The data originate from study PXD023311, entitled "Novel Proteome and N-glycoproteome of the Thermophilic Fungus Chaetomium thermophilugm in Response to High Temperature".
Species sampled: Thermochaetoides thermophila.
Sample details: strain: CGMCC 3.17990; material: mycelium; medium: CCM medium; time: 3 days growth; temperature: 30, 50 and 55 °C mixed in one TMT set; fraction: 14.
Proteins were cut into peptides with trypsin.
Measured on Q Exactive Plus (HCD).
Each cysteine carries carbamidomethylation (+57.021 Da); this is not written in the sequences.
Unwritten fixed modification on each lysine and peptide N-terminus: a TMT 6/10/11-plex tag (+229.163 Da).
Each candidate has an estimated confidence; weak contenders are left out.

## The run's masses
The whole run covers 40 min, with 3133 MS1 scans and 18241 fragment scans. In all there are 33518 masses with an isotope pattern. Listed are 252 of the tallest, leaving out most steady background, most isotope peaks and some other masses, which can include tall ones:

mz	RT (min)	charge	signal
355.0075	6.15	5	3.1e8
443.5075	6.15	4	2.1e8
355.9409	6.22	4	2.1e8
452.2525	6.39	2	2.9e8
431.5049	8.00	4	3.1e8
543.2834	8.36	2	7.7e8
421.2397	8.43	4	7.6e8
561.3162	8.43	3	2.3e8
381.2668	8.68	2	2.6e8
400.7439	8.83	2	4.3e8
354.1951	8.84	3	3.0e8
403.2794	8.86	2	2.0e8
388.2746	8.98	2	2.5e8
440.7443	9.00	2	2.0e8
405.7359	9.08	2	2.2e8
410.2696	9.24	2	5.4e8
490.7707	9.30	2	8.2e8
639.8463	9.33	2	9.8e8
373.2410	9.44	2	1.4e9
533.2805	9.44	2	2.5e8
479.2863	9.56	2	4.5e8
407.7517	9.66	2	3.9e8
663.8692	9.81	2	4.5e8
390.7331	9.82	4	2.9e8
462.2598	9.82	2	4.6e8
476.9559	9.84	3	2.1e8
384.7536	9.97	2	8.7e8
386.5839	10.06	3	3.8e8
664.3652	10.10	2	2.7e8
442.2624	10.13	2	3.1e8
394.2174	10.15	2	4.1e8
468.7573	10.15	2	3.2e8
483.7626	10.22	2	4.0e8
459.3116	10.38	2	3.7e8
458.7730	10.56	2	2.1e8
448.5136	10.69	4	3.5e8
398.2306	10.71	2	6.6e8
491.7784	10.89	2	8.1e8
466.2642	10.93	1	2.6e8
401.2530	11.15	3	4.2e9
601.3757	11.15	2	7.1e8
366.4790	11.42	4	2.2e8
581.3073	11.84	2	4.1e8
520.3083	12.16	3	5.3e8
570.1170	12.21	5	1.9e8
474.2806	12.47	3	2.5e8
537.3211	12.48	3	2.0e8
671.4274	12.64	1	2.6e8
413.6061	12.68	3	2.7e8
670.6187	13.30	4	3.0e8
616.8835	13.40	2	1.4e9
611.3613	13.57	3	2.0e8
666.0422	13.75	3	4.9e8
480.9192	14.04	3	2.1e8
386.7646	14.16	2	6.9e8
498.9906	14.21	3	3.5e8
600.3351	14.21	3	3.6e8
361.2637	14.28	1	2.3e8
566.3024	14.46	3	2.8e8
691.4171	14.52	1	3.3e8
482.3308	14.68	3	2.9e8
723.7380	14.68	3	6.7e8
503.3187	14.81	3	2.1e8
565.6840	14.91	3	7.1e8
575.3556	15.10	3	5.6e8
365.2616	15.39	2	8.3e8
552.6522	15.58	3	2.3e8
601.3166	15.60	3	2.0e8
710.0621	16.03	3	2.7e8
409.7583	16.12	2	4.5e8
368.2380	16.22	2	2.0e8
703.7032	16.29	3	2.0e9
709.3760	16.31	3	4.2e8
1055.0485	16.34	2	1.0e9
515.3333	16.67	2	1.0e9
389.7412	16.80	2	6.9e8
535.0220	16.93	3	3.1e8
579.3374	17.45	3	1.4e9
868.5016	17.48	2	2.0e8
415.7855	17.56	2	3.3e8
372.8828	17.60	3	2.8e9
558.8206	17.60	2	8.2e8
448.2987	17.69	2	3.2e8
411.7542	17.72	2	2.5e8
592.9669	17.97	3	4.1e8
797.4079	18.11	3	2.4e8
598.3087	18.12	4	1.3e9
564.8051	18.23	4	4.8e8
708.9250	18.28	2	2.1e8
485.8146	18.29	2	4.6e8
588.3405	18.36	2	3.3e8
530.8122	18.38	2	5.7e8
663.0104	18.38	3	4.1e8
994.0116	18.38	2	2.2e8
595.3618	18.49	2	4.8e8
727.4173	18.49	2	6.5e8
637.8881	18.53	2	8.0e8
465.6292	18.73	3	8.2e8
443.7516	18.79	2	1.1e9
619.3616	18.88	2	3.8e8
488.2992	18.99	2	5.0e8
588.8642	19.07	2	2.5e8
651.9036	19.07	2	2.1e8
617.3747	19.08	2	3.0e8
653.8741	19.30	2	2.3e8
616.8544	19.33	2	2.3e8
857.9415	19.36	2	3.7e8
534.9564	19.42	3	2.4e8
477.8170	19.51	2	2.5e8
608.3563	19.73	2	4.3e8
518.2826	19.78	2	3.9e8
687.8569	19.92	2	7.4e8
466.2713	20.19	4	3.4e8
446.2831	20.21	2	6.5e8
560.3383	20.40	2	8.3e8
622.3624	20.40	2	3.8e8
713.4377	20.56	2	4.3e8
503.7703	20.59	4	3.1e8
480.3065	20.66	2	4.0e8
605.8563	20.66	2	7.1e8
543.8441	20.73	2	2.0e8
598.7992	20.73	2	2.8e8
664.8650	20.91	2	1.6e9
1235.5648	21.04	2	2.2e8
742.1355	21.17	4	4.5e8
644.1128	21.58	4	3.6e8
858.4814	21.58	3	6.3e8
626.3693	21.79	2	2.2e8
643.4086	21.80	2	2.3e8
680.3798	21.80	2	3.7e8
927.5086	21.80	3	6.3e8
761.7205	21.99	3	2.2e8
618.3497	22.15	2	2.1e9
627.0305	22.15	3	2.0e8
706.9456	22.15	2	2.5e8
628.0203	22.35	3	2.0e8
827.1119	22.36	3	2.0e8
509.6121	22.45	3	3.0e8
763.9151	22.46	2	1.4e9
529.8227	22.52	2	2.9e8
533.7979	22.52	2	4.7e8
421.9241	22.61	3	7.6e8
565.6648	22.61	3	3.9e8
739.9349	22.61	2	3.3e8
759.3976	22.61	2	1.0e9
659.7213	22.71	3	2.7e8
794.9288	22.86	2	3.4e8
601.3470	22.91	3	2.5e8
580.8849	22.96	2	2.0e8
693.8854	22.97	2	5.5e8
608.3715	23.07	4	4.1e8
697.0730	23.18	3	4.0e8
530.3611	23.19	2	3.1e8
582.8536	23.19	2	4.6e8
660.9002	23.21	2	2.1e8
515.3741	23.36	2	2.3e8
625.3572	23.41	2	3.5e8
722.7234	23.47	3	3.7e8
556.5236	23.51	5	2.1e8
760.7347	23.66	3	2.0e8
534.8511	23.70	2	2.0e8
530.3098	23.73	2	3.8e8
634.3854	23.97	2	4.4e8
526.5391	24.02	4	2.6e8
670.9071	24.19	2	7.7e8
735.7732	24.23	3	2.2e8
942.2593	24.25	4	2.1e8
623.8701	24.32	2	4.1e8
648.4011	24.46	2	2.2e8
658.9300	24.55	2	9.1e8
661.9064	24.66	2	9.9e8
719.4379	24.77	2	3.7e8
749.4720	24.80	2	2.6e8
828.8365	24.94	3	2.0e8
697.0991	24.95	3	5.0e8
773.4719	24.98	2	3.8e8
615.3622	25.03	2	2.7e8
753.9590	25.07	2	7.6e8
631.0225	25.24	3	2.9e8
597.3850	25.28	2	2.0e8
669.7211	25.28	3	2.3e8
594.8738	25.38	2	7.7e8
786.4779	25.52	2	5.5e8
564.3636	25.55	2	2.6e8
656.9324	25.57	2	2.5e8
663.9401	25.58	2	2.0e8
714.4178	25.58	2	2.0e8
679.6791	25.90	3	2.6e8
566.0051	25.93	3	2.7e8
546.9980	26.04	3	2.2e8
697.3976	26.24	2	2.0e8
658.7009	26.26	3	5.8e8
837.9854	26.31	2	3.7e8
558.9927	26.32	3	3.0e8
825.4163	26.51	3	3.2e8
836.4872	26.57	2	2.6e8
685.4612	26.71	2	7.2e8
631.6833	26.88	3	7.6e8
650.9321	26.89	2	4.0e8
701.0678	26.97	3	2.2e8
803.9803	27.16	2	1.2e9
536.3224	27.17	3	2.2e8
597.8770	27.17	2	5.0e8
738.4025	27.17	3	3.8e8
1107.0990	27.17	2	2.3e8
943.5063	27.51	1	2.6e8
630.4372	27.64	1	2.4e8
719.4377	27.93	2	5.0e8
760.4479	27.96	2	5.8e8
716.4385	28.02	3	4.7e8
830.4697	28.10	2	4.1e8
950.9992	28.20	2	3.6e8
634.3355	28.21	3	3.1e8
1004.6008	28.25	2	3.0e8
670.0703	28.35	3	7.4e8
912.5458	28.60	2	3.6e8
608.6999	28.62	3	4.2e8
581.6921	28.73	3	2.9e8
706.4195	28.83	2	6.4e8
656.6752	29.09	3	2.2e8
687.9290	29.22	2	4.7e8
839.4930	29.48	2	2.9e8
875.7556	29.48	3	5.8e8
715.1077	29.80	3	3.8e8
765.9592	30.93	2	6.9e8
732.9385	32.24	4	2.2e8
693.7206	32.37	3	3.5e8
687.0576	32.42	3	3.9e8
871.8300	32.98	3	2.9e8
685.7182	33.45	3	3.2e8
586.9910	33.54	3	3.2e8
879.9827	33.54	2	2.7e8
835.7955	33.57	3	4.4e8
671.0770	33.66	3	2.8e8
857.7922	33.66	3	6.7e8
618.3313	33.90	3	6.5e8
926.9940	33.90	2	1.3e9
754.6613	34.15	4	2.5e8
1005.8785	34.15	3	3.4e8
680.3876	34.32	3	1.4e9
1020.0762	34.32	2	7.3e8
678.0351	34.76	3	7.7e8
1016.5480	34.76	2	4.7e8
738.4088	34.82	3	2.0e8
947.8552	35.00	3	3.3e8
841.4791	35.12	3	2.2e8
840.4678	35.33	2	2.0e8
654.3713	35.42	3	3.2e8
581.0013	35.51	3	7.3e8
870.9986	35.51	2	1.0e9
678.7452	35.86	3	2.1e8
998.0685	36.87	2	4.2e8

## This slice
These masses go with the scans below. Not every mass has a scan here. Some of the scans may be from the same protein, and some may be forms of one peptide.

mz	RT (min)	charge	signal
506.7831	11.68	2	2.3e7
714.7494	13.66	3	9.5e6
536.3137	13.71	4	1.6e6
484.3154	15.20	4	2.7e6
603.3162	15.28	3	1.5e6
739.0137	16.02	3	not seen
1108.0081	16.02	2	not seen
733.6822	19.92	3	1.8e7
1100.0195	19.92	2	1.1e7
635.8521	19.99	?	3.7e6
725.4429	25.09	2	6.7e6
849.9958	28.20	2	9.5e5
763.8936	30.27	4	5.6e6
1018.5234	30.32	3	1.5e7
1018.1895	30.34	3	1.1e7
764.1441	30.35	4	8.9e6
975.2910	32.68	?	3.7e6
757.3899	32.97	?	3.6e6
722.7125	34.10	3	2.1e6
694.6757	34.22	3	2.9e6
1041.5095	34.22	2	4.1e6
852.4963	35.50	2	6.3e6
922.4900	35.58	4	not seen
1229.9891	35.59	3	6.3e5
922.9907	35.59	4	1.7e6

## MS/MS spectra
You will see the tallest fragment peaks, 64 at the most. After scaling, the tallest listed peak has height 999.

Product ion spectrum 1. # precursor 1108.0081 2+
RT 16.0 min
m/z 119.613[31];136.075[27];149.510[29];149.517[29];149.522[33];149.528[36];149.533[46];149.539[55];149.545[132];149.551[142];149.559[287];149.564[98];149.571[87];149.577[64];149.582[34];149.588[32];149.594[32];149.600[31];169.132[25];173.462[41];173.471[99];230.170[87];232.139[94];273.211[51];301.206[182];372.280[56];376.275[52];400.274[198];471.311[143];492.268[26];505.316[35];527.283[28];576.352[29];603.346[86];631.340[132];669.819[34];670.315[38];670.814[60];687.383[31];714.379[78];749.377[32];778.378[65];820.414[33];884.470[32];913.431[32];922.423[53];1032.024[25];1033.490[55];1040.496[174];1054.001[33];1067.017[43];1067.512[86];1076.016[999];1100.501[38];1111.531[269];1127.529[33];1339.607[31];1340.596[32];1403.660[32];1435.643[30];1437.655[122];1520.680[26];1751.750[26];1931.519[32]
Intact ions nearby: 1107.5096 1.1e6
Ions assigned: 232.139: y2, 749.377: y7, 820.414: y8, 1040.496: y10, 1111.531: y11, 1340.596: y13, 1437.655: y14, 301.206: b1, 400.274: b2, 471.311: b3, 631.340: b4, 778.378: b5, 1751.750: y17-CH4SO, 714.379: b5-CH4SO, 273.211: a1, 372.280: a2, 603.346: a4, 1076.016: precursor-CH4SO(2+), 136.075: immonium Y, 230.170: whole tag
Peptide: AVACM[Oxidation]PNDAGYATSSIEGR
Confidence: 90%
Source protein: Uncharacterized protein (CTHT_0034550, G0S6D7, Chaetomium thermophilum)

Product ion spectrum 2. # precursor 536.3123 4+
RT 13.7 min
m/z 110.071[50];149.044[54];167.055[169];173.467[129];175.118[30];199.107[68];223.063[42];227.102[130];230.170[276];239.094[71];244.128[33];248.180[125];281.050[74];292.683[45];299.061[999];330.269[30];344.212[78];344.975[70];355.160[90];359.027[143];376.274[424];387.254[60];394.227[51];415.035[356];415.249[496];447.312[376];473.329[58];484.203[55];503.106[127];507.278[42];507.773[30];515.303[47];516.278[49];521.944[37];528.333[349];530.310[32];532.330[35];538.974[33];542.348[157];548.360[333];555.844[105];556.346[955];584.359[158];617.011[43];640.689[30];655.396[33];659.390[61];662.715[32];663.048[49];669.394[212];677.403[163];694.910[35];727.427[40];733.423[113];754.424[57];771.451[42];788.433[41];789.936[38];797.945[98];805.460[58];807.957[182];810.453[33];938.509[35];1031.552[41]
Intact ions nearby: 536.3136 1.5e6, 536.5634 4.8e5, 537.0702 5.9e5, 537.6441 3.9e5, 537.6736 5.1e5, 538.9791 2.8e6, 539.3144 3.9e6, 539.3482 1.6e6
Ions assigned: 376.274: y1, 447.312: y2, 548.360: y3, 677.403: y4, 805.460: y5, 1031.552: y7, 516.278: y7(2+), 694.910: y8(2+), 807.957: y10(2+), 538.974: y10(3+), 344.212: b1, 415.249: b2, 528.333: b3, 754.424: b5, 556.346: b6(2+), 669.394: b8(2+), 733.423: b9(2+), 797.945: b10(2+), 659.390: y4-H2O, 788.433: y5-NH3, 394.227: y5-H2O(2+), 507.278: y7-H2O(2+), 507.773: y7-NH3(2+), 387.254: a2, 199.107: int PE-CO, 227.102: int PE, 355.160: int PEQ, 484.203: int PEQE, 584.359: int PEK, 810.453: int PEKPE, 938.509: int PEKPEQ, 230.170: whole tag
Peptide: NALPEKPEQETAK
Confidence: 99%
Source protein: Putative cleft lip and palate protein (CTHT_0028230, G0S7I2, Chaetomium thermophilum)

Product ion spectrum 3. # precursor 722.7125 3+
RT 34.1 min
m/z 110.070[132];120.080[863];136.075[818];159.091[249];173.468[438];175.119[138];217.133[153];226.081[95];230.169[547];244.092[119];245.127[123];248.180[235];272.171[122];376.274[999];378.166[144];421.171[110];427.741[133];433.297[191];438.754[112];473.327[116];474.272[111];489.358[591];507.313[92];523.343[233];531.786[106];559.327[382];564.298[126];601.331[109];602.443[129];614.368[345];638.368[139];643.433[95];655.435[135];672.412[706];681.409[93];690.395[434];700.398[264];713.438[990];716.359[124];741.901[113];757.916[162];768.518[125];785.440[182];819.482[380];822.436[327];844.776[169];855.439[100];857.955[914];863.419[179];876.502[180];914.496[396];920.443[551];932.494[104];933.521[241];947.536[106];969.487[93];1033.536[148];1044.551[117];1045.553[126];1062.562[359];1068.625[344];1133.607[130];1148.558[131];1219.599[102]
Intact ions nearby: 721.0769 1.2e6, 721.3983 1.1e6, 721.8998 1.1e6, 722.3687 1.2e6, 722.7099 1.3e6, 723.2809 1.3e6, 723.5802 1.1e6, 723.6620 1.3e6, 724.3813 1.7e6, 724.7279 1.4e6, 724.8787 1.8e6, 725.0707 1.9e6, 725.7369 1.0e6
Ions assigned: 175.119: y1, 272.171: y2, 601.331: y5, 716.359: y6, 863.419: y7, 920.443: y8, 1033.536: y9, 1148.558: y10, 1219.599: y11, 614.368: b4, 713.438: b5, 876.502: b6, 947.536: b7, 1133.607: b9, 421.171: int YAAD, 120.080: immonium F, 136.075: immonium Y, 230.169: whole tag
Peptide: EALAVYAADLGFDESLPR
Confidence: 99%
Source protein: TPR domain protein (CTHT_0010410, G0S0L2, Chaetomium thermophilum)

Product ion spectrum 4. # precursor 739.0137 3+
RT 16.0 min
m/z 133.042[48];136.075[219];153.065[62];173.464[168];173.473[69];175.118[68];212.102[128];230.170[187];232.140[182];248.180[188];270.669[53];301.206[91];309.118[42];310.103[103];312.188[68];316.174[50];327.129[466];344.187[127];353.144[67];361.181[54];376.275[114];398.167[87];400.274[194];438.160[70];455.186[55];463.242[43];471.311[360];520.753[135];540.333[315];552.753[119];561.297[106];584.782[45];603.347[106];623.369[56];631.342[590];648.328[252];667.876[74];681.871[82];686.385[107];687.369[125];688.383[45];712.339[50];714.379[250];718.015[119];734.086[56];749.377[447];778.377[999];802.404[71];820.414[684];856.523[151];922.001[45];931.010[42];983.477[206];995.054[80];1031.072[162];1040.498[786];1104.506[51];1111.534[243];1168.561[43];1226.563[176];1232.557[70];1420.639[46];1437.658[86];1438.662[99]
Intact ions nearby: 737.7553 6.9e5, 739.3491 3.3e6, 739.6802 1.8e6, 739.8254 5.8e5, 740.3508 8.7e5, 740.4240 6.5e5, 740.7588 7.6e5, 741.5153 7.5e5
The same neutral mass as scan 1, in a different charge state and at about the same time. Shared peaks include scan 1's b4, b5, y2, y7, y8, y10, y11 and y14.
Ions assigned: 175.118: y1, 232.140: y2, 361.181: y3, 561.297: y5, 648.328: y6, 749.377: y7, 820.414: y8, 983.477: y9, 1040.498: y10, 520.753: y10(2+), 1111.534: y11, 1226.563: y12, 1437.658: y14, 301.206: b1, 400.274: b2, 471.311: b3, 631.342: b4, 778.377: b5, 1104.506: b8, 1232.557: b10, 802.404: y8-H2O, 1420.639: y14-NH3, 714.379: b5-CH4SO, 1168.561: b10-CH4SO, 603.347: a4, 212.102: int PN, 327.129: int PND, 398.167: int PNDA, 455.186: int PNDAG, 133.042: immonium C(cam), 136.075: immonium Y, 230.170: whole tag, 1438.662: y14 isotope
Peptide: AVACM[Oxidation]PNDAGYATSSIEGR
Confidence: 99%
Source protein: Uncharacterized protein (CTHT_0034550, G0S6D7, Chaetomium thermophilum)

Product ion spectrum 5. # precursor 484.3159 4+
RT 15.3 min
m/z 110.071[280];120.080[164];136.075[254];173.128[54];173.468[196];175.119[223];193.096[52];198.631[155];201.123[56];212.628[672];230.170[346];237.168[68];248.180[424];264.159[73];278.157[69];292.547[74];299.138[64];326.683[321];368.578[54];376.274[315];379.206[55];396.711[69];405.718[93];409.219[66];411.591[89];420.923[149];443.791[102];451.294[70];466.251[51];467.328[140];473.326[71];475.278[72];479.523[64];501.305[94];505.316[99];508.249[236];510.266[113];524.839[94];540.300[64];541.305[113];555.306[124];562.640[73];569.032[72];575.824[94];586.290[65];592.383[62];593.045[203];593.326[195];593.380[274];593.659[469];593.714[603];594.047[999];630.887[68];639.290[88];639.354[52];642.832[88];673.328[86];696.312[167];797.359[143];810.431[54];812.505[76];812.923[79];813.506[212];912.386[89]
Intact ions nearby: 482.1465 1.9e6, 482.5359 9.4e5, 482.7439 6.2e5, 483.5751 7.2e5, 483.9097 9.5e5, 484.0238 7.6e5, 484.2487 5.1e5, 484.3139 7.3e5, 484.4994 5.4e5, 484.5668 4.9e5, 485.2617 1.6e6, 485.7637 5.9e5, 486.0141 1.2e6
Ions assigned: 376.274: y1, 467.328: y4(2+), 524.839: y5(2+), 443.791: b4(2+), 501.305: b5(2+), 230.170: whole tag
Peptide: KALDDSLKK
Confidence: 50%
Source protein: TPR domain protein (CTHT_0010410, G0S0L2, Chaetomium thermophilum), if the peptide is right

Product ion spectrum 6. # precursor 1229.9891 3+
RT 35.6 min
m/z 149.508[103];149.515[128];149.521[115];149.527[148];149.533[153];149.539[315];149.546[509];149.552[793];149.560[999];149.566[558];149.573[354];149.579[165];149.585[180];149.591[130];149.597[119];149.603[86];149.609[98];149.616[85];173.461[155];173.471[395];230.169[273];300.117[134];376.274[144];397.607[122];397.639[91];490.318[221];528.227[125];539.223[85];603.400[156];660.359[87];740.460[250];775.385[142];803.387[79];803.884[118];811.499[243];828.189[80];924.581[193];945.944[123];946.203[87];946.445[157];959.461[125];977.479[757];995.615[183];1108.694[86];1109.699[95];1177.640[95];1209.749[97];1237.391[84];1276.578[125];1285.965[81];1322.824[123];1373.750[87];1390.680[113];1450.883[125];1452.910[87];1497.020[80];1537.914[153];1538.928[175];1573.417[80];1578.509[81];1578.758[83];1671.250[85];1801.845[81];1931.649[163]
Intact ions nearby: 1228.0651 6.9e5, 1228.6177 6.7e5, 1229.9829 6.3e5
Ions assigned: 376.274: y1, 490.318: y2, 603.400: y3, 740.460: y4, 811.499: y5, 924.581: y6, 995.615: y7, 1108.694: y8, 1209.749: y9, 1322.824: y10, 1450.883: y12, 1537.914: y13, 660.359: b4, 775.385: b5, 977.479: b7, 1276.578: b10, 959.461: b7-H2O, 300.117: int PSD, 528.227: int PSDLD, 230.169: whole tag, 1109.699: y8 isotope, 1538.928: y13 isotope
Peptide: ALMDDTTPSDLDTTTTQISGALTLALAHINK as its M+1 isotope
Confidence: 98%
Source protein: General transcription and DNA repair factor IIH subunit TFB4 (CTHT_0004460, G0RXV8, Chaetomium thermophilum)

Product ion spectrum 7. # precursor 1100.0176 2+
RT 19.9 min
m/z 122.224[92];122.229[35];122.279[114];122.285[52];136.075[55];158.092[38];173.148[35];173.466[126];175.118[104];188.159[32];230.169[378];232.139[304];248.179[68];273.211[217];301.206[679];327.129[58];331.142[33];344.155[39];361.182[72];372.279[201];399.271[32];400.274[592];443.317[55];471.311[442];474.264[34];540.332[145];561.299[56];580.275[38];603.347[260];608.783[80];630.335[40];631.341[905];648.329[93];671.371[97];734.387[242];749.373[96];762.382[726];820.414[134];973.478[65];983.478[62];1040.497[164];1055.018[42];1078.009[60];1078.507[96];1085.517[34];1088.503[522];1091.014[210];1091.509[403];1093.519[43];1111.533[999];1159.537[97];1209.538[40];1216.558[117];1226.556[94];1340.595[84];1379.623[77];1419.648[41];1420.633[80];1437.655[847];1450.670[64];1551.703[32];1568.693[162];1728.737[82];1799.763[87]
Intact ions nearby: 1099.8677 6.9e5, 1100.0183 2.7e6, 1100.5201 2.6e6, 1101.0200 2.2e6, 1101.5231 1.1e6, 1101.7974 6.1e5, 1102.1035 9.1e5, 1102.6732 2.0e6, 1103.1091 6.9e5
Against scan 1, this peptide measures about 15.98 Da lighter. The peaks in common include that scan's b4, y2, y7, y8, y10, y11, y13 and y14. Moved by the same mass: that scan's b5 to 762.382.
Ions assigned: 175.118: y1, 232.139: y2, 361.182: y3, 474.264: y4, 561.299: y5, 648.329: y6, 749.373: y7, 820.414: y8, 983.478: y9, 1040.497: y10, 1111.533: y11, 1226.556: y12, 1340.595: y13, 1437.655: y14, 1568.693: y15, 1728.737: y16, 1799.763: y17, 301.206: b1, 400.274: b2, 471.311: b3, 631.341: b4, 762.382: b5, 973.478: b7, 1088.503: b8, 1159.537: b9, 1216.558: b10, 1379.623: b11, 1450.670: b12, 1551.703: b13, 158.092: y1-NH3, 344.155: y3-NH3, 1093.519: y11-H2O, 1209.538: y12-NH3, 1419.648: y14-H2O, 1420.633: y14-NH3, 273.211: a1, 372.279: a2, 443.317: a3, 603.347: a4, 734.387: a5, 1091.014: precursor-H2O(2+), 1091.509: precursor-NH3(2+), 327.129: int PND, 331.142: int VAC, 136.075: immonium Y, 230.169: whole tag
Peptide: AVACMPNDAGYATSSIEGR
Confidence: 99%
Source protein: Uncharacterized protein (CTHT_0034550, G0S6D7, Chaetomium thermophilum)

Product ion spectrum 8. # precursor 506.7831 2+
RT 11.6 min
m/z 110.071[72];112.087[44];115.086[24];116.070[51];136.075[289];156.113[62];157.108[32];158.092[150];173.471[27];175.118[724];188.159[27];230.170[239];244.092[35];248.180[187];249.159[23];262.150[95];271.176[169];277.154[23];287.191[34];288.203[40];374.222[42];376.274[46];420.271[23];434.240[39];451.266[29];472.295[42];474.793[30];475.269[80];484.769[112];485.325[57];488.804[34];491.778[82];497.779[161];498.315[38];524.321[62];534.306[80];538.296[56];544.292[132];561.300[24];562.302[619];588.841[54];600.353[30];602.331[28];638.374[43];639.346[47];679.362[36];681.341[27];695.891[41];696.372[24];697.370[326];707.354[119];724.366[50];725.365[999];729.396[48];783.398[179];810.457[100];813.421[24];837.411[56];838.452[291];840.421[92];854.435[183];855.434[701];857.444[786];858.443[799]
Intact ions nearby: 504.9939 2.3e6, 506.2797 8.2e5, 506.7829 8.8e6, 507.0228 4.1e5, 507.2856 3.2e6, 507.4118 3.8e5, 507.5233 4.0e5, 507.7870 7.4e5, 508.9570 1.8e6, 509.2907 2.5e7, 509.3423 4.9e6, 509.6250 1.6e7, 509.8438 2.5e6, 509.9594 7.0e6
Ions assigned: 175.118: y1, 288.203: y2, 451.266: y3, 538.296: y4, 639.346: y5, 287.191: b1, 374.222: b2, 475.269: b3, 562.302: b4, 725.365: b5, 838.452: b6, 157.108: y1-H2O, 158.092: y1-NH3, 271.176: y2-NH3, 434.240: y3-NH3, 544.292: b4-H2O, 707.354: b5-H2O, 534.306: a4, 697.370: a5, 810.457: a6, 497.779: precursor-H2O(2+), 249.159: int YL-CO, 277.154: int YL, 112.087: immonium R-NH3, 136.075: immonium Y, 230.170: whole tag
Peptide: GSTSYLR
Confidence: 99%
Source protein: Protein transport protein SEC31 (CTHT_0002660, G0RZE3, Chaetomium thermophilum)

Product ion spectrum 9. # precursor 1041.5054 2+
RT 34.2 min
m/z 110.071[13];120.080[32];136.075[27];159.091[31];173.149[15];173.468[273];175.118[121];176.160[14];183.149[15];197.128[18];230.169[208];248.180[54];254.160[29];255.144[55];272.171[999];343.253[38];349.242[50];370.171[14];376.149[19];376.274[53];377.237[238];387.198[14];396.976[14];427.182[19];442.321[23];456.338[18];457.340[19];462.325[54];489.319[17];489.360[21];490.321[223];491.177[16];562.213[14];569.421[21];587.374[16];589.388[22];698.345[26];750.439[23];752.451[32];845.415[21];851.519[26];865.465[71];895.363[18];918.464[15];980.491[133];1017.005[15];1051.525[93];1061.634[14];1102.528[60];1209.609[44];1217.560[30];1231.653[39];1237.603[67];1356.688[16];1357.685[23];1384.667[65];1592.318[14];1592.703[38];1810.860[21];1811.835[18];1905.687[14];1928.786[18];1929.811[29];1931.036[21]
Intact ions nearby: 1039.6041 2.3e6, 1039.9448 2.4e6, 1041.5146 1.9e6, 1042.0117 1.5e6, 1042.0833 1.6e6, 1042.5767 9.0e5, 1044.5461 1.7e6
Ions assigned: 175.118: y1, 272.171: y2, 387.198: y3, 698.345: y6, 845.415: y7, 1102.528: y9, 1217.560: y10, 1592.703: y13, 377.237: b1, 490.321: b2, 587.374: b3, 750.439: b4, 865.465: b5, 980.491: b6, 1051.525: b7, 1237.603: b8, 1384.667: b9, 1810.860: b13, 254.160: y2-H2O, 255.144: y2-NH3, 370.171: y3-NH3, 349.242: a1, 462.325: a2, 1209.609: a8, 1356.688: a9, 197.128: int PV, 376.149: int PYD, 427.182: int PVDD, 491.177: int PYDD, 562.213: int PYDDA, 120.080: immonium F, 136.075: immonium Y, 159.091: immonium W, 230.169: whole tag, 1357.685: a9 isotope
Peptide: FLPYDDAWFPVDDPR
Confidence: 99%
Source protein: Glycogen debranching enzyme (CTHT_0056040, G0SC60, Chaetomium thermophilum)

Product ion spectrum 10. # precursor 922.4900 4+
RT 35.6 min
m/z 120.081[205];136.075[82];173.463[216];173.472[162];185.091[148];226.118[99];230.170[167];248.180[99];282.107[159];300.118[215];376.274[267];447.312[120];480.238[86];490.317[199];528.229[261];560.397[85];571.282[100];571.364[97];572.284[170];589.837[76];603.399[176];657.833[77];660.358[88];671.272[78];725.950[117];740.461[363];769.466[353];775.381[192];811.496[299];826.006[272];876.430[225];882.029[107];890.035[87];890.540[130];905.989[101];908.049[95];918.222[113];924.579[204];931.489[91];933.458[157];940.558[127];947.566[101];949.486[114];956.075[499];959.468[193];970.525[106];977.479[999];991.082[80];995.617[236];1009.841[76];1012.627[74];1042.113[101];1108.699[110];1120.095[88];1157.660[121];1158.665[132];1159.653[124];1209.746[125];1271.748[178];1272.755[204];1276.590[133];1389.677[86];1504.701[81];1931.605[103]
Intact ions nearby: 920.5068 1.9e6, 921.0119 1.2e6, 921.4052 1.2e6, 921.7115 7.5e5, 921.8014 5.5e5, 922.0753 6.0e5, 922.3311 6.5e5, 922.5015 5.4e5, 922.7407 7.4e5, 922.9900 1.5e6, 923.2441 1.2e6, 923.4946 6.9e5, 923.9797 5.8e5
Ions assigned: 376.274: y1, 490.317: y2, 603.399: y3, 740.461: y4, 811.496: y5, 924.579: y6, 995.617: y7, 1108.699: y8, 1209.746: y9, 725.950: y12(2+), 769.466: y13(2+), 826.006: y14(2+), 890.035: y15(2+), 940.558: y16(2+), 991.082: y17(2+), 660.358: b4, 775.381: b5, 876.430: b6, 977.479: b7, 1276.590: b10, 1389.677: b11, 1504.701: b12, 959.468: b7-H2O, 949.486: a7, 185.091: int PS, 282.107: int PSD-H2O, 300.118: int PSD, 528.229: int PSDLD, 230.170: whole tag, 890.540: y15(2+) isotope
Peptide: ALMDDTTPSDLDTTTTQISGALTLALAHINK
Confidence: 99%
Source protein: General transcription and DNA repair factor IIH subunit TFB4 (CTHT_0004460, G0RXV8, Chaetomium thermophilum)

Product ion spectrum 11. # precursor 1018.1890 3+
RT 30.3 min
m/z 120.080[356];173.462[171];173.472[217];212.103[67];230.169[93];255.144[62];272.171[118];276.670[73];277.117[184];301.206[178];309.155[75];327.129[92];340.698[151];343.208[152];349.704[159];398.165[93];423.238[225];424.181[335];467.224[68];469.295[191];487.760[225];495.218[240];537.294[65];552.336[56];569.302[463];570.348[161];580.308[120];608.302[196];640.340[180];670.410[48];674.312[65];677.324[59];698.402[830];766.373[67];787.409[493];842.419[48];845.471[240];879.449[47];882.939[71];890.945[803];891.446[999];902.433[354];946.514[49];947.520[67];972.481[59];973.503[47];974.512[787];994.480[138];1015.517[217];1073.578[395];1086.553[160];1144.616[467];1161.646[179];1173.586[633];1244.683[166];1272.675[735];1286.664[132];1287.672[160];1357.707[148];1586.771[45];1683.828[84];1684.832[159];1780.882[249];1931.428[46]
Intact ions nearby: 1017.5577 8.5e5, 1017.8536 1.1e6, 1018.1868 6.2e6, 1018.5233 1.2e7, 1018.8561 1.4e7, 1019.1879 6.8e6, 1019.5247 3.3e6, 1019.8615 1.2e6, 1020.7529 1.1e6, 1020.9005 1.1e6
Ions assigned: 272.171: y2, 343.208: y3, 569.302: y5, 640.340: y6, 787.409: y7, 902.433: y8, 1015.517: y9, 1086.553: y10, 1173.586: y11, 1286.664: y12, 1357.707: y13, 1586.771: y15, 1683.828: y16, 842.419: y16(2+), 1780.882: y17, 890.945: y17(2+), 301.206: b1, 469.295: b3, 570.348: b4, 698.402: b5, 845.471: b6, 974.512: b7, 1073.578: b8, 1144.616: b9, 1272.675: b10, 255.144: y2-NH3, 552.336: b4-H2O, 670.410: a5, 946.514: a7, 1244.683: a10, 212.103: int PN, 277.117: int FE, 309.155: int PPN, 327.129: int PND, 398.165: int PNDA, 424.181: int PPND, 495.218: int PPNDA, 608.302: int PPNDAI, 674.312: int PATQFE, 120.080: immonium F, 230.169: whole tag, 891.446: y17(2+) isotope, 1287.672: y12 isotope, 1684.832: y16 isotope
Peptide: APATQFEVAQPPNDAISAIDFAPEAPR
Confidence: 99%
Source protein: Uncharacterized protein (CTHT_0034550, G0S6D7, Chaetomium thermophilum)

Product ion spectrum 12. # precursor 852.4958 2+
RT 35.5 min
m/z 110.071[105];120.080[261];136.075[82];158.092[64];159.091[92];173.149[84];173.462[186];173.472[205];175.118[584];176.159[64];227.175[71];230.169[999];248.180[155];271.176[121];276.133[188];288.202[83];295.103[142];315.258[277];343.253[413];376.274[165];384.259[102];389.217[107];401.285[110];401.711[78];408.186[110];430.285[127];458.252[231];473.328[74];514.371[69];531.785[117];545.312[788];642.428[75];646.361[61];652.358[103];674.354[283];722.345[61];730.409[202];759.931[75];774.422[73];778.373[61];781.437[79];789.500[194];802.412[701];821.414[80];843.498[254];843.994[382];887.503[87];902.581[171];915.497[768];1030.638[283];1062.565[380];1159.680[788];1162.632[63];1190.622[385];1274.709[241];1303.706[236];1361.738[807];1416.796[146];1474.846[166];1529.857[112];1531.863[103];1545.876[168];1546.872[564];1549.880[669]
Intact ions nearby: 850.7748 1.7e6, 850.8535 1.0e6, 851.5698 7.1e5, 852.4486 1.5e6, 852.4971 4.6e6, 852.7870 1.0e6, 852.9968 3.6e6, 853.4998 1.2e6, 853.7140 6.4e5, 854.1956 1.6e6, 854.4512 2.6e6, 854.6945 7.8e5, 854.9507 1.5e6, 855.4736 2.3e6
Ions assigned: 175.118: y1, 288.202: y2, 401.285: y3, 514.371: y4, 642.428: y5, 789.500: y6, 902.581: y7, 1030.638: y8, 1159.680: y9, 1274.709: y10, 1361.738: y11, 343.253: b1, 430.285: b2, 545.312: b3, 674.354: b4, 802.412: b5, 915.497: b6, 1062.565: b7, 1190.622: b8, 1303.706: b9, 1416.796: b10, 158.092: y1-NH3, 271.176: y2-NH3, 384.259: y3-NH3, 315.258: a1, 646.361: a4, 774.422: a5, 887.503: a6, 1162.632: a8, 843.498: precursor-H2O(2+), 227.175: int LL, 276.133: int FQ, 389.217: int QIF, 120.080: immonium F, 230.169: whole tag, 843.994: precursor-H2O(2+) isotope
Peptide: LSDEQIFQLLLR
Confidence: 99%
Source protein: U3 small nucleolar RNA-associated protein 13 C-terminal domain-containing protein (CTHT_0065530, G0SG95, Chaetomium thermophilum)

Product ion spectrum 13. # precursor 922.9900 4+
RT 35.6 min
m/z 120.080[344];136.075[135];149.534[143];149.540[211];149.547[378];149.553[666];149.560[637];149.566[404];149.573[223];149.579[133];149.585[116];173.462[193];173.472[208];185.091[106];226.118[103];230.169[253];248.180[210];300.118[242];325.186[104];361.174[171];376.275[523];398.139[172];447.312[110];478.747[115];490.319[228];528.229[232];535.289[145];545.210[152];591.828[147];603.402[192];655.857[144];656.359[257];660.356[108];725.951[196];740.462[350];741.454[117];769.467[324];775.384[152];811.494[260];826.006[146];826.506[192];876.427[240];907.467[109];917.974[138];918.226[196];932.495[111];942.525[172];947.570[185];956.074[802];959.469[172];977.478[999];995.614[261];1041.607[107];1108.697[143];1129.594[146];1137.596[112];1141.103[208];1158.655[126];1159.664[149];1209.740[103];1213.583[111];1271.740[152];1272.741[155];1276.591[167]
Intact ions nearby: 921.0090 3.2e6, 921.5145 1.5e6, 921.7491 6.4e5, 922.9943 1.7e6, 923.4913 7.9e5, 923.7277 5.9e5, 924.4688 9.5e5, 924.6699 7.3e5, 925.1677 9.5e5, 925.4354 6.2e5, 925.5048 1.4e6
Ions assigned: 376.275: y1, 490.319: y2, 603.402: y3, 740.462: y4, 811.494: y5, 995.614: y7, 1108.697: y8, 1209.740: y9, 725.951: y12(2+), 769.467: y13(2+), 826.006: y14(2+), 1041.607: y18(2+), 1129.594: y30(3+), 660.356: b4, 775.384: b5, 876.427: b6, 977.478: b7, 1276.591: b10, 959.469: b7-H2O, 917.974: precursor-H2O(4+), 918.226: precursor-NH3(4+), 300.118: int PSD, 528.229: int PSDLD, 230.169: whole tag, 826.506: y14(2+) isotope
Peptide: ALMDDTTPSDLDTTTTQISGALTLALAHINK as its M+2 isotope
Confidence: 90%
Alternative assignments: ALMDDTTPSDLDTTTTQ[Deamidated]ISGALTLALAHINK as its M+1 isotope, 10%
Either deamidation, or the instrument picked a heavier isotope.
Source protein: General transcription and DNA repair factor IIH subunit TFB4 (CTHT_0004460, G0RXV8, Chaetomium thermophilum)

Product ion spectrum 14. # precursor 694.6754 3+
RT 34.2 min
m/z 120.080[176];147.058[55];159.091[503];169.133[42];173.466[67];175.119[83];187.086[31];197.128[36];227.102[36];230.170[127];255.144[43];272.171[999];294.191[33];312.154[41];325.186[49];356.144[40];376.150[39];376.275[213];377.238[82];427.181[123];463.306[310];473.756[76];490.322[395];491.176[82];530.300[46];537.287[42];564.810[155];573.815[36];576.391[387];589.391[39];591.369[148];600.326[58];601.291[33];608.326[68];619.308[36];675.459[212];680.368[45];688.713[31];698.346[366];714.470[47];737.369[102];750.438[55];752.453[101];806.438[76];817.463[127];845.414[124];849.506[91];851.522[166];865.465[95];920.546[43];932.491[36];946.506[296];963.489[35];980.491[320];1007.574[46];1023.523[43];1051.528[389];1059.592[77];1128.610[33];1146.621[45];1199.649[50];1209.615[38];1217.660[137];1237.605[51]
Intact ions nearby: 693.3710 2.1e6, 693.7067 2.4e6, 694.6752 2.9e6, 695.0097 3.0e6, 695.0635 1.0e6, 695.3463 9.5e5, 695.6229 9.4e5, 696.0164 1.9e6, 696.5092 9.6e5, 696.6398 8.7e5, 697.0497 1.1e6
The same neutral mass as scan 9, in a different charge state and at about the same time. Shared peaks include scan 9's b5, b6, b7, b8, y1, y2, y6 and y7.
Ions assigned: 175.119: y1, 272.171: y2, 601.291: y5, 698.346: y6, 845.414: y7, 377.238: b1, 490.322: b2, 750.438: b4, 865.465: b5, 980.491: b6, 1051.528: b7, 1237.605: b8, 255.144: y2-NH3, 1209.615: a8, 169.133: int PV-CO, 197.128: int PV, 312.154: int PVD, 376.150: int PYD, 427.181: int PVDD, 491.176: int PYDD, 120.080: immonium F, 159.091: immonium W, 230.170: whole tag
Peptide: FLPYDDAWFPVDDPR
Confidence: 99%
Source protein: Glycogen debranching enzyme (CTHT_0056040, G0SC60, Chaetomium thermophilum)

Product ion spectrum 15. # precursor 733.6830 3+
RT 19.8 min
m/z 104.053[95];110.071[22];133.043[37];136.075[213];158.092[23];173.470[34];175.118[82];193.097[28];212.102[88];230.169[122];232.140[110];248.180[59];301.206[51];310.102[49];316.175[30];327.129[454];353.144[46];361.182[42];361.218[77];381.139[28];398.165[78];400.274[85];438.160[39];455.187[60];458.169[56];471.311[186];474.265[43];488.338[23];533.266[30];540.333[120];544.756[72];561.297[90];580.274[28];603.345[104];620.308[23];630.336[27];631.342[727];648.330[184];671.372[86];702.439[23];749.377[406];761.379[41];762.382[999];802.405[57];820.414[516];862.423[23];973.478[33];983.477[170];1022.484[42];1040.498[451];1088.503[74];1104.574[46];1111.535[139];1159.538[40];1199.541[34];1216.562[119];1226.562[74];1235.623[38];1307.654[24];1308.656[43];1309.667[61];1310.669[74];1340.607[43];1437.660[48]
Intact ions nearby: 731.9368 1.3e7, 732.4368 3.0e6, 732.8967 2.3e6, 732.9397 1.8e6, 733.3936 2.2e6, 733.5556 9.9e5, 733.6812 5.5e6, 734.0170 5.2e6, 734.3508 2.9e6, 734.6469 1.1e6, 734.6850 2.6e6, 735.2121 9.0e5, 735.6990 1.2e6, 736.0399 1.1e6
The same neutral mass as scan 7, in a different charge state and at about the same time. Recurring here: scan 7's y7, y8, y9, y10, y11, y12, y13 and y14.
Ions assigned: 175.118: y1, 232.140: y2, 361.182: y3, 474.265: y4, 561.297: y5, 648.330: y6, 749.377: y7, 820.414: y8, 983.477: y9, 1040.498: y10, 1111.535: y11, 1226.562: y12, 1340.607: y13, 1437.660: y14, 301.206: b1, 400.274: b2, 471.311: b3, 631.342: b4, 762.382: b5, 973.478: b7, 1088.503: b8, 1159.538: b9, 1216.562: b10, 158.092: y1-NH3, 802.405: y8-H2O, 1022.484: y10-H2O, 1199.541: b10-NH3, 603.345: a4, 212.102: int PN, 327.129: int PND, 398.165: int PNDA, 455.187: int PNDAG, 458.169: int MPND, 104.053: immonium M, 133.043: immonium C(cam), 136.075: immonium Y, 230.169: whole tag
Peptide: AVACMPNDAGYATSSIEGR
Confidence: 99%
Source protein: Uncharacterized protein (CTHT_0034550, G0S6D7, Chaetomium thermophilum)

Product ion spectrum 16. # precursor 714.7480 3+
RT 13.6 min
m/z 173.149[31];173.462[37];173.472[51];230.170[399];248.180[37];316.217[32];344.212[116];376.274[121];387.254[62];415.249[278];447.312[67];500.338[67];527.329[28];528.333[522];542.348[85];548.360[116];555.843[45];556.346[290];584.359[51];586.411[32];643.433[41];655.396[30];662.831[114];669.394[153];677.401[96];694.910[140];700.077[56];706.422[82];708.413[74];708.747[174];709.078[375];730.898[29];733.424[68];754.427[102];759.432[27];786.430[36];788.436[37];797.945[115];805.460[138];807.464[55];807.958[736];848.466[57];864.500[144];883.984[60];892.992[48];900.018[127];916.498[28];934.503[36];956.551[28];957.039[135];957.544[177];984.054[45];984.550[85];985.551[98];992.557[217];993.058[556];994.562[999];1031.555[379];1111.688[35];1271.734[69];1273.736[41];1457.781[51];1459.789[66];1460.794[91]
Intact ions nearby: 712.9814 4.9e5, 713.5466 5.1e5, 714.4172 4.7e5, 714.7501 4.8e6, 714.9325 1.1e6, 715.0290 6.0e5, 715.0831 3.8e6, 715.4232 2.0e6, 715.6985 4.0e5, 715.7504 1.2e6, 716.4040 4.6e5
The same neutral mass as scan 2, at another charge and at about the same time. Recurring here: scan 2's y1, y2, y3, y4, y5, y7, y8(2+) and y10(2+).
Ions assigned: 376.274: y1, 447.312: y2, 548.360: y3, 677.401: y4, 805.460: y5, 934.503: y6, 1031.555: y7, 694.910: y8(2+), 759.432: y9(2+), 807.958: y10(2+), 864.500: y11(2+), 900.018: y12(2+), 344.212: b1, 415.249: b2, 528.333: b3, 754.427: b5, 1111.688: b6, 556.346: b6(2+), 669.394: b8(2+), 733.424: b9(2+), 797.945: b10(2+), 848.466: b11(2+), 883.984: b12(2+), 788.436: y5-NH3, 916.498: y6-H2O, 316.217: a1, 387.254: a2, 500.338: a3, 708.747: precursor-H2O(3+), 709.078: precursor-NH3(3+), 584.359: int PEK, 230.170: whole tag
Peptide: NALPEKPEQETAK
Confidence: 99%
Source protein: Putative cleft lip and palate protein (CTHT_0028230, G0S7I2, Chaetomium thermophilum)

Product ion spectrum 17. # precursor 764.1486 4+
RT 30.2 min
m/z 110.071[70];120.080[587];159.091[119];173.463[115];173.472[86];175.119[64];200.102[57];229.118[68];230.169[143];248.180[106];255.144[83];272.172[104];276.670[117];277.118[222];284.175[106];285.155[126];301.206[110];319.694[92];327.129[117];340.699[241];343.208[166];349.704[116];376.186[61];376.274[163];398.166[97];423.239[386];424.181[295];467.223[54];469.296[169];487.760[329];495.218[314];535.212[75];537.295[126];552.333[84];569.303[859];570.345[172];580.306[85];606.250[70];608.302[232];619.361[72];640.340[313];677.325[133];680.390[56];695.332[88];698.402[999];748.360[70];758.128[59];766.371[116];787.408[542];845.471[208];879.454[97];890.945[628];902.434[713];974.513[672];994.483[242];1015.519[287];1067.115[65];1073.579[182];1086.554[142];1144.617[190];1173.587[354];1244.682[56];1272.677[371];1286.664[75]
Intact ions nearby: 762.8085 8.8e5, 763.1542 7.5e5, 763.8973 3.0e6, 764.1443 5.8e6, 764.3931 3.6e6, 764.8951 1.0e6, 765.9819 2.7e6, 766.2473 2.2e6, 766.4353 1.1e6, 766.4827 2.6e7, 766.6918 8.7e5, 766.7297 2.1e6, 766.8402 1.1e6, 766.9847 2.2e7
Ions assigned: 175.119: y1, 272.172: y2, 343.208: y3, 569.303: y5, 285.155: y5(2+), 640.340: y6, 787.408: y7, 902.434: y8, 1015.519: y9, 1086.554: y10, 1173.587: y11, 1286.664: y12, 890.945: y17(2+), 301.206: b1, 469.296: b3, 570.345: b4, 698.402: b5, 845.471: b6, 974.513: b7, 1073.579: b8, 1144.617: b9, 1272.677: b10, 255.144: y2-NH3, 552.333: b4-H2O, 680.390: b5-H2O, 1244.682: a10, 200.102: int AQ, 229.118: int EV, 277.118: int FE, 327.129: int PND, 376.186: int FEV, 398.166: int PNDA, 424.181: int PPND, 495.218: int PPNDA, 608.302: int PPNDAI, 120.080: immonium F, 230.169: whole tag
Peptide: APATQFEVAQPPNDAISAIDFAPEAPR as its M+1 isotope
Confidence: 90%
Source protein: Uncharacterized protein (CTHT_0034550, G0S6D7, Chaetomium thermophilum)

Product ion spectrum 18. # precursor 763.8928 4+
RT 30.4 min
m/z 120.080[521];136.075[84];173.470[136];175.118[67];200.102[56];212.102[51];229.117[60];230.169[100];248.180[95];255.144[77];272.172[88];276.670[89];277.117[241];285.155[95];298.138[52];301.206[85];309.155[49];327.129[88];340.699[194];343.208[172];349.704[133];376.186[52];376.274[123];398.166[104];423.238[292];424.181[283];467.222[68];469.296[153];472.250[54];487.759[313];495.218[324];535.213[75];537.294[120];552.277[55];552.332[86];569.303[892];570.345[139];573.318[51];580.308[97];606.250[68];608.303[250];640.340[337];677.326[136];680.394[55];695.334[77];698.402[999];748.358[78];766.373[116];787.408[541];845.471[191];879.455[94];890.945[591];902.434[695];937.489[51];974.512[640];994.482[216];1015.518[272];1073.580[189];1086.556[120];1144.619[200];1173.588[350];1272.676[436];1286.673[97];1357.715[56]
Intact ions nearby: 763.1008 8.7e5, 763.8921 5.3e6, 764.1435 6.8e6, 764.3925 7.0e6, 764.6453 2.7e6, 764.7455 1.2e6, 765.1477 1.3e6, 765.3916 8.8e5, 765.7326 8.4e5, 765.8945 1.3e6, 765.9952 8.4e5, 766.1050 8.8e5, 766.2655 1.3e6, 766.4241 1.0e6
The same neutral mass as scan 11, in a different charge state and at about the same time. The peaks in common include scan 11's y7, y8, y9, y10, y11, y12, y13 and y17(2+).
Ions assigned: 175.118: y1, 272.172: y2, 343.208: y3, 472.250: y4, 569.303: y5, 285.155: y5(2+), 640.340: y6, 787.408: y7, 902.434: y8, 1015.518: y9, 1086.556: y10, 1173.588: y11, 1286.673: y12, 1357.715: y13, 890.945: y17(2+), 301.206: b1, 469.296: b3, 570.345: b4, 698.402: b5, 845.471: b6, 974.512: b7, 1073.580: b8, 1144.619: b9, 1272.676: b10, 255.144: y2-NH3, 552.277: y5-NH3, 552.332: b4-H2O, 680.394: b5-H2O, 200.102: int AQ, 212.102: int PN, 229.117: int EV, 277.117: int FE, 298.138: int APE, 309.155: int PPN, 327.129: int PND, 376.186: int FEV, 398.166: int PNDA, 424.181: int PPND, 495.218: int PPNDA, 608.303: int PPNDAI, 120.080: immonium F, 230.169: whole tag
Peptide: APATQFEVAQPPNDAISAIDFAPEAPR
Confidence: 99%
Source protein: Uncharacterized protein (CTHT_0034550, G0S6D7, Chaetomium thermophilum)

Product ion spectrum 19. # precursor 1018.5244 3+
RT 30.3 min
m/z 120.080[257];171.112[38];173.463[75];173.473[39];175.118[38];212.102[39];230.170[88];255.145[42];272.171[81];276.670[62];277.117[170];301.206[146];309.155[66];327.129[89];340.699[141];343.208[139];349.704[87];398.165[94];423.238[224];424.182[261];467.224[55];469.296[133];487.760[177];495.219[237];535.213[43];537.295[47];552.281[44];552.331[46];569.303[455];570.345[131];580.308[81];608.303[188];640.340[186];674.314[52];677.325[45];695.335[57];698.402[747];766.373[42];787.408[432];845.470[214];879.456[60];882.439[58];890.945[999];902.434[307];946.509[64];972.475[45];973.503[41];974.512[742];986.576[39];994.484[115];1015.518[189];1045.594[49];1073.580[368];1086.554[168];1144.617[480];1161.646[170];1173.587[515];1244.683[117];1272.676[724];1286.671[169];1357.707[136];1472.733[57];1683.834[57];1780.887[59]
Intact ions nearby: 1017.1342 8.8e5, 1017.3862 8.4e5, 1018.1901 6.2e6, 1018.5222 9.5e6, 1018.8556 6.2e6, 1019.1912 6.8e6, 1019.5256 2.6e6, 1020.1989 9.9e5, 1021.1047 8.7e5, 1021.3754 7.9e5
Ions assigned: 175.118: y1, 272.171: y2, 343.208: y3, 569.303: y5, 640.340: y6, 787.408: y7, 902.434: y8, 1015.518: y9, 1086.554: y10, 1173.587: y11, 1286.671: y12, 1357.707: y13, 1472.733: y14, 1683.834: y16, 1780.887: y17, 890.945: y17(2+), 301.206: b1, 469.296: b3, 570.345: b4, 698.402: b5, 845.470: b6, 974.512: b7, 1073.580: b8, 1144.617: b9, 1272.676: b10, 255.145: y2-NH3, 552.281: y5-NH3, 882.439: y17-NH3(2+), 552.331: b4-H2O, 1244.683: a10, 171.112: int VA, 212.102: int PN, 277.117: int FE, 309.155: int PPN, 327.129: int PND, 398.165: int PNDA, 424.182: int PPND, 495.219: int PPNDA, 608.303: int PPNDAI, 674.314: int PATQFE, 120.080: immonium F, 230.170: whole tag
Peptide: APATQFEVAQPPNDAISAIDFAPEAPR as its M+1 isotope
Confidence: 99%
Source protein: Uncharacterized protein (CTHT_0034550, G0S6D7, Chaetomium thermophilum)

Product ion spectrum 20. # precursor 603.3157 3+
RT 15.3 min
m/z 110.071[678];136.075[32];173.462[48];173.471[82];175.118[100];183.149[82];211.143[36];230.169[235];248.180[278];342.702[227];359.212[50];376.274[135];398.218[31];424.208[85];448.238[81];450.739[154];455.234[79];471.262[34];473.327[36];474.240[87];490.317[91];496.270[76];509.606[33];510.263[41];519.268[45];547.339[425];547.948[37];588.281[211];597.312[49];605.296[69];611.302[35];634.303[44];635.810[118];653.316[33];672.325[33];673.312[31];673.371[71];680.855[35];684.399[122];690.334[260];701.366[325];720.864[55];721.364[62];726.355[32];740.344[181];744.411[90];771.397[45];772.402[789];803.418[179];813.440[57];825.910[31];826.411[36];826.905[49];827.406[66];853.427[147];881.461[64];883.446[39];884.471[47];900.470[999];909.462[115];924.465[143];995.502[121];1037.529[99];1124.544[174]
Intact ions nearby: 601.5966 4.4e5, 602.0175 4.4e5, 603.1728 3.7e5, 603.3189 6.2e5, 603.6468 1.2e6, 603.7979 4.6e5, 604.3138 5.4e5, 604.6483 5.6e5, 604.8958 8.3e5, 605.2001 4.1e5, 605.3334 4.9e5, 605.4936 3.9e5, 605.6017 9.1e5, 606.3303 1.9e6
Ions assigned: 175.118: y1, 690.334: y5, 803.418: y6, 900.470: y7, 450.739: y7(2+), 1037.529: y8, 519.268: y8(2+), 359.212: b1, 673.312: y5-NH3, 883.446: y7-NH3, 597.312: precursor-H2O(3+), 726.355: int PLCQNL, 110.071: immonium H, 230.169: whole tag
Peptide: ENNLAHPLCQNLR
Confidence: 70%
Source protein: Glycogen debranching enzyme (CTHT_0056040, G0SC60, Chaetomium thermophilum), if the peptide is right

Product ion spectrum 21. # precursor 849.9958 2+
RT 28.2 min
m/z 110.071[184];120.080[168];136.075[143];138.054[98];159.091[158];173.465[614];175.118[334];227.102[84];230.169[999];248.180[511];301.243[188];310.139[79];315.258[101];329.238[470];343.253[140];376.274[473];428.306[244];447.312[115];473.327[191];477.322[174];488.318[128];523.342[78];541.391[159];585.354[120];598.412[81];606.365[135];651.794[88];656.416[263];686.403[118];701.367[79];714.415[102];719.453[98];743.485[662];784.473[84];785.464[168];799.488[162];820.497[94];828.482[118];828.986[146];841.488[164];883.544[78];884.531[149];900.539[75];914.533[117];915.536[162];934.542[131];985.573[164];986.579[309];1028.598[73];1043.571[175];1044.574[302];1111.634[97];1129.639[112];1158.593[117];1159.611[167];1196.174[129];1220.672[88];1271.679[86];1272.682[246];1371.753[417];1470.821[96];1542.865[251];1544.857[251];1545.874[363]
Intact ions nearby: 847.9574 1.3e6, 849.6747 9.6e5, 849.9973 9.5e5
Ions assigned: 175.118: y1, 488.318: y4, 714.415: y6, 914.533: y8, 1043.571: y9, 1158.593: y10, 1271.679: y11, 329.238: b1, 428.306: b2, 541.391: b3, 656.416: b4, 785.464: b5, 884.531: b6, 985.573: b7, 301.243: a1, 841.488: precursor-NH3(2+), 230.169: whole tag
Peptide: VVLDEVTPETLVR
Confidence: 99%
Source protein: Mitochondrial GTPase 1-like protein (CTHT_0013380, G0S1F2, Chaetomium thermophilum)

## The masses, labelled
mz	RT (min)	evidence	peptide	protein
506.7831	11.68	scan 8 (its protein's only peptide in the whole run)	GSTSYLR	Protein transport protein SEC31 (G0RZE3) (rests on one peptide)
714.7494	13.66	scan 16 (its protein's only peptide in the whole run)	NALPEKPEQETAK	Putative cleft lip and palate protein (G0S7I2) (rests on one peptide)
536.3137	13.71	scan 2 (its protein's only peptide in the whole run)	NALPEKPEQETAK	Putative cleft lip and palate protein (G0S7I2) (rests on one peptide)
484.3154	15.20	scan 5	KALDDSLKK (only a guess)	TPR domain protein (G0S0L2), if the peptide is right
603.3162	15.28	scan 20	ENNLAHPLCQNLR (uncertain)	Glycogen debranching enzyme (G0SC60), if the peptide is right
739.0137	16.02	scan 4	AVACM[Oxidation]PNDAGYATSSIEGR	Uncharacterized protein (G0S6D7)
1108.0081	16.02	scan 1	AVACM[Oxidation]PNDAGYATSSIEGR	Uncharacterized protein (G0S6D7)
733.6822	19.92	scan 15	AVACMPNDAGYATSSIEGR	Uncharacterized protein (G0S6D7)
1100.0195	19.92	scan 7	AVACMPNDAGYATSSIEGR	Uncharacterized protein (G0S6D7)
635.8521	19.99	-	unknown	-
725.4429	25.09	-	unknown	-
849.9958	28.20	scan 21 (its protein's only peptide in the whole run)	VVLDEVTPETLVR	Mitochondrial GTPase 1-like protein (G0S1F2) (rests on one peptide)
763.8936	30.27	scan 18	APATQFEVAQPPNDAISAIDFAPEAPR	Uncharacterized protein (G0S6D7)
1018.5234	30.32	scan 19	APATQFEVAQPPNDAISAIDFAPEAPR as its M+1 isotope	Uncharacterized protein (G0S6D7)
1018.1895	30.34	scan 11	APATQFEVAQPPNDAISAIDFAPEAPR	Uncharacterized protein (G0S6D7)
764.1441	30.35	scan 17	APATQFEVAQPPNDAISAIDFAPEAPR as its M+1 isotope	Uncharacterized protein (G0S6D7)
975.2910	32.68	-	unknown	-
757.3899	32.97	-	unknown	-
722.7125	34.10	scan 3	EALAVYAADLGFDESLPR	TPR domain protein (G0S0L2)
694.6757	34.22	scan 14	FLPYDDAWFPVDDPR	Glycogen debranching enzyme (G0SC60)
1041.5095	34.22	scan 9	FLPYDDAWFPVDDPR	Glycogen debranching enzyme (G0SC60)
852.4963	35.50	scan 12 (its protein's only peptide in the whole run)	LSDEQIFQLLLR	U3 small nucleolar RNA-associated protein 13 C-terminal domain-containing protein (G0SG95) (rests on one peptide)
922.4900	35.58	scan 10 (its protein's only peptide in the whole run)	ALMDDTTPSDLDTTTTQISGALTLALAHINK	General transcription and DNA repair factor IIH subunit TFB4 (G0RXV8) (rests on one peptide)
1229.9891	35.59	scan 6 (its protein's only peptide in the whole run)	ALMDDTTPSDLDTTTTQISGALTLALAHINK as its M+1 isotope	General transcription and DNA repair factor IIH subunit TFB4 (G0RXV8) (rests on one peptide)
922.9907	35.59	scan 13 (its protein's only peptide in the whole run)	ALMDDTTPSDLDTTTTQISGALTLALAHINK as its M+2 isotope	General transcription and DNA repair factor IIH subunit TFB4 (G0RXV8) (rests on one peptide)

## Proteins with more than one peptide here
- Scans 1, 4, 7, 11, 15, 17, 18 and 19: 2 peptides of Uncharacterized protein (CTHT_0034550, G0S6D7, Chaetomium thermophilum). These scans cover residues 2-28 and 200-218 of its 350 residues.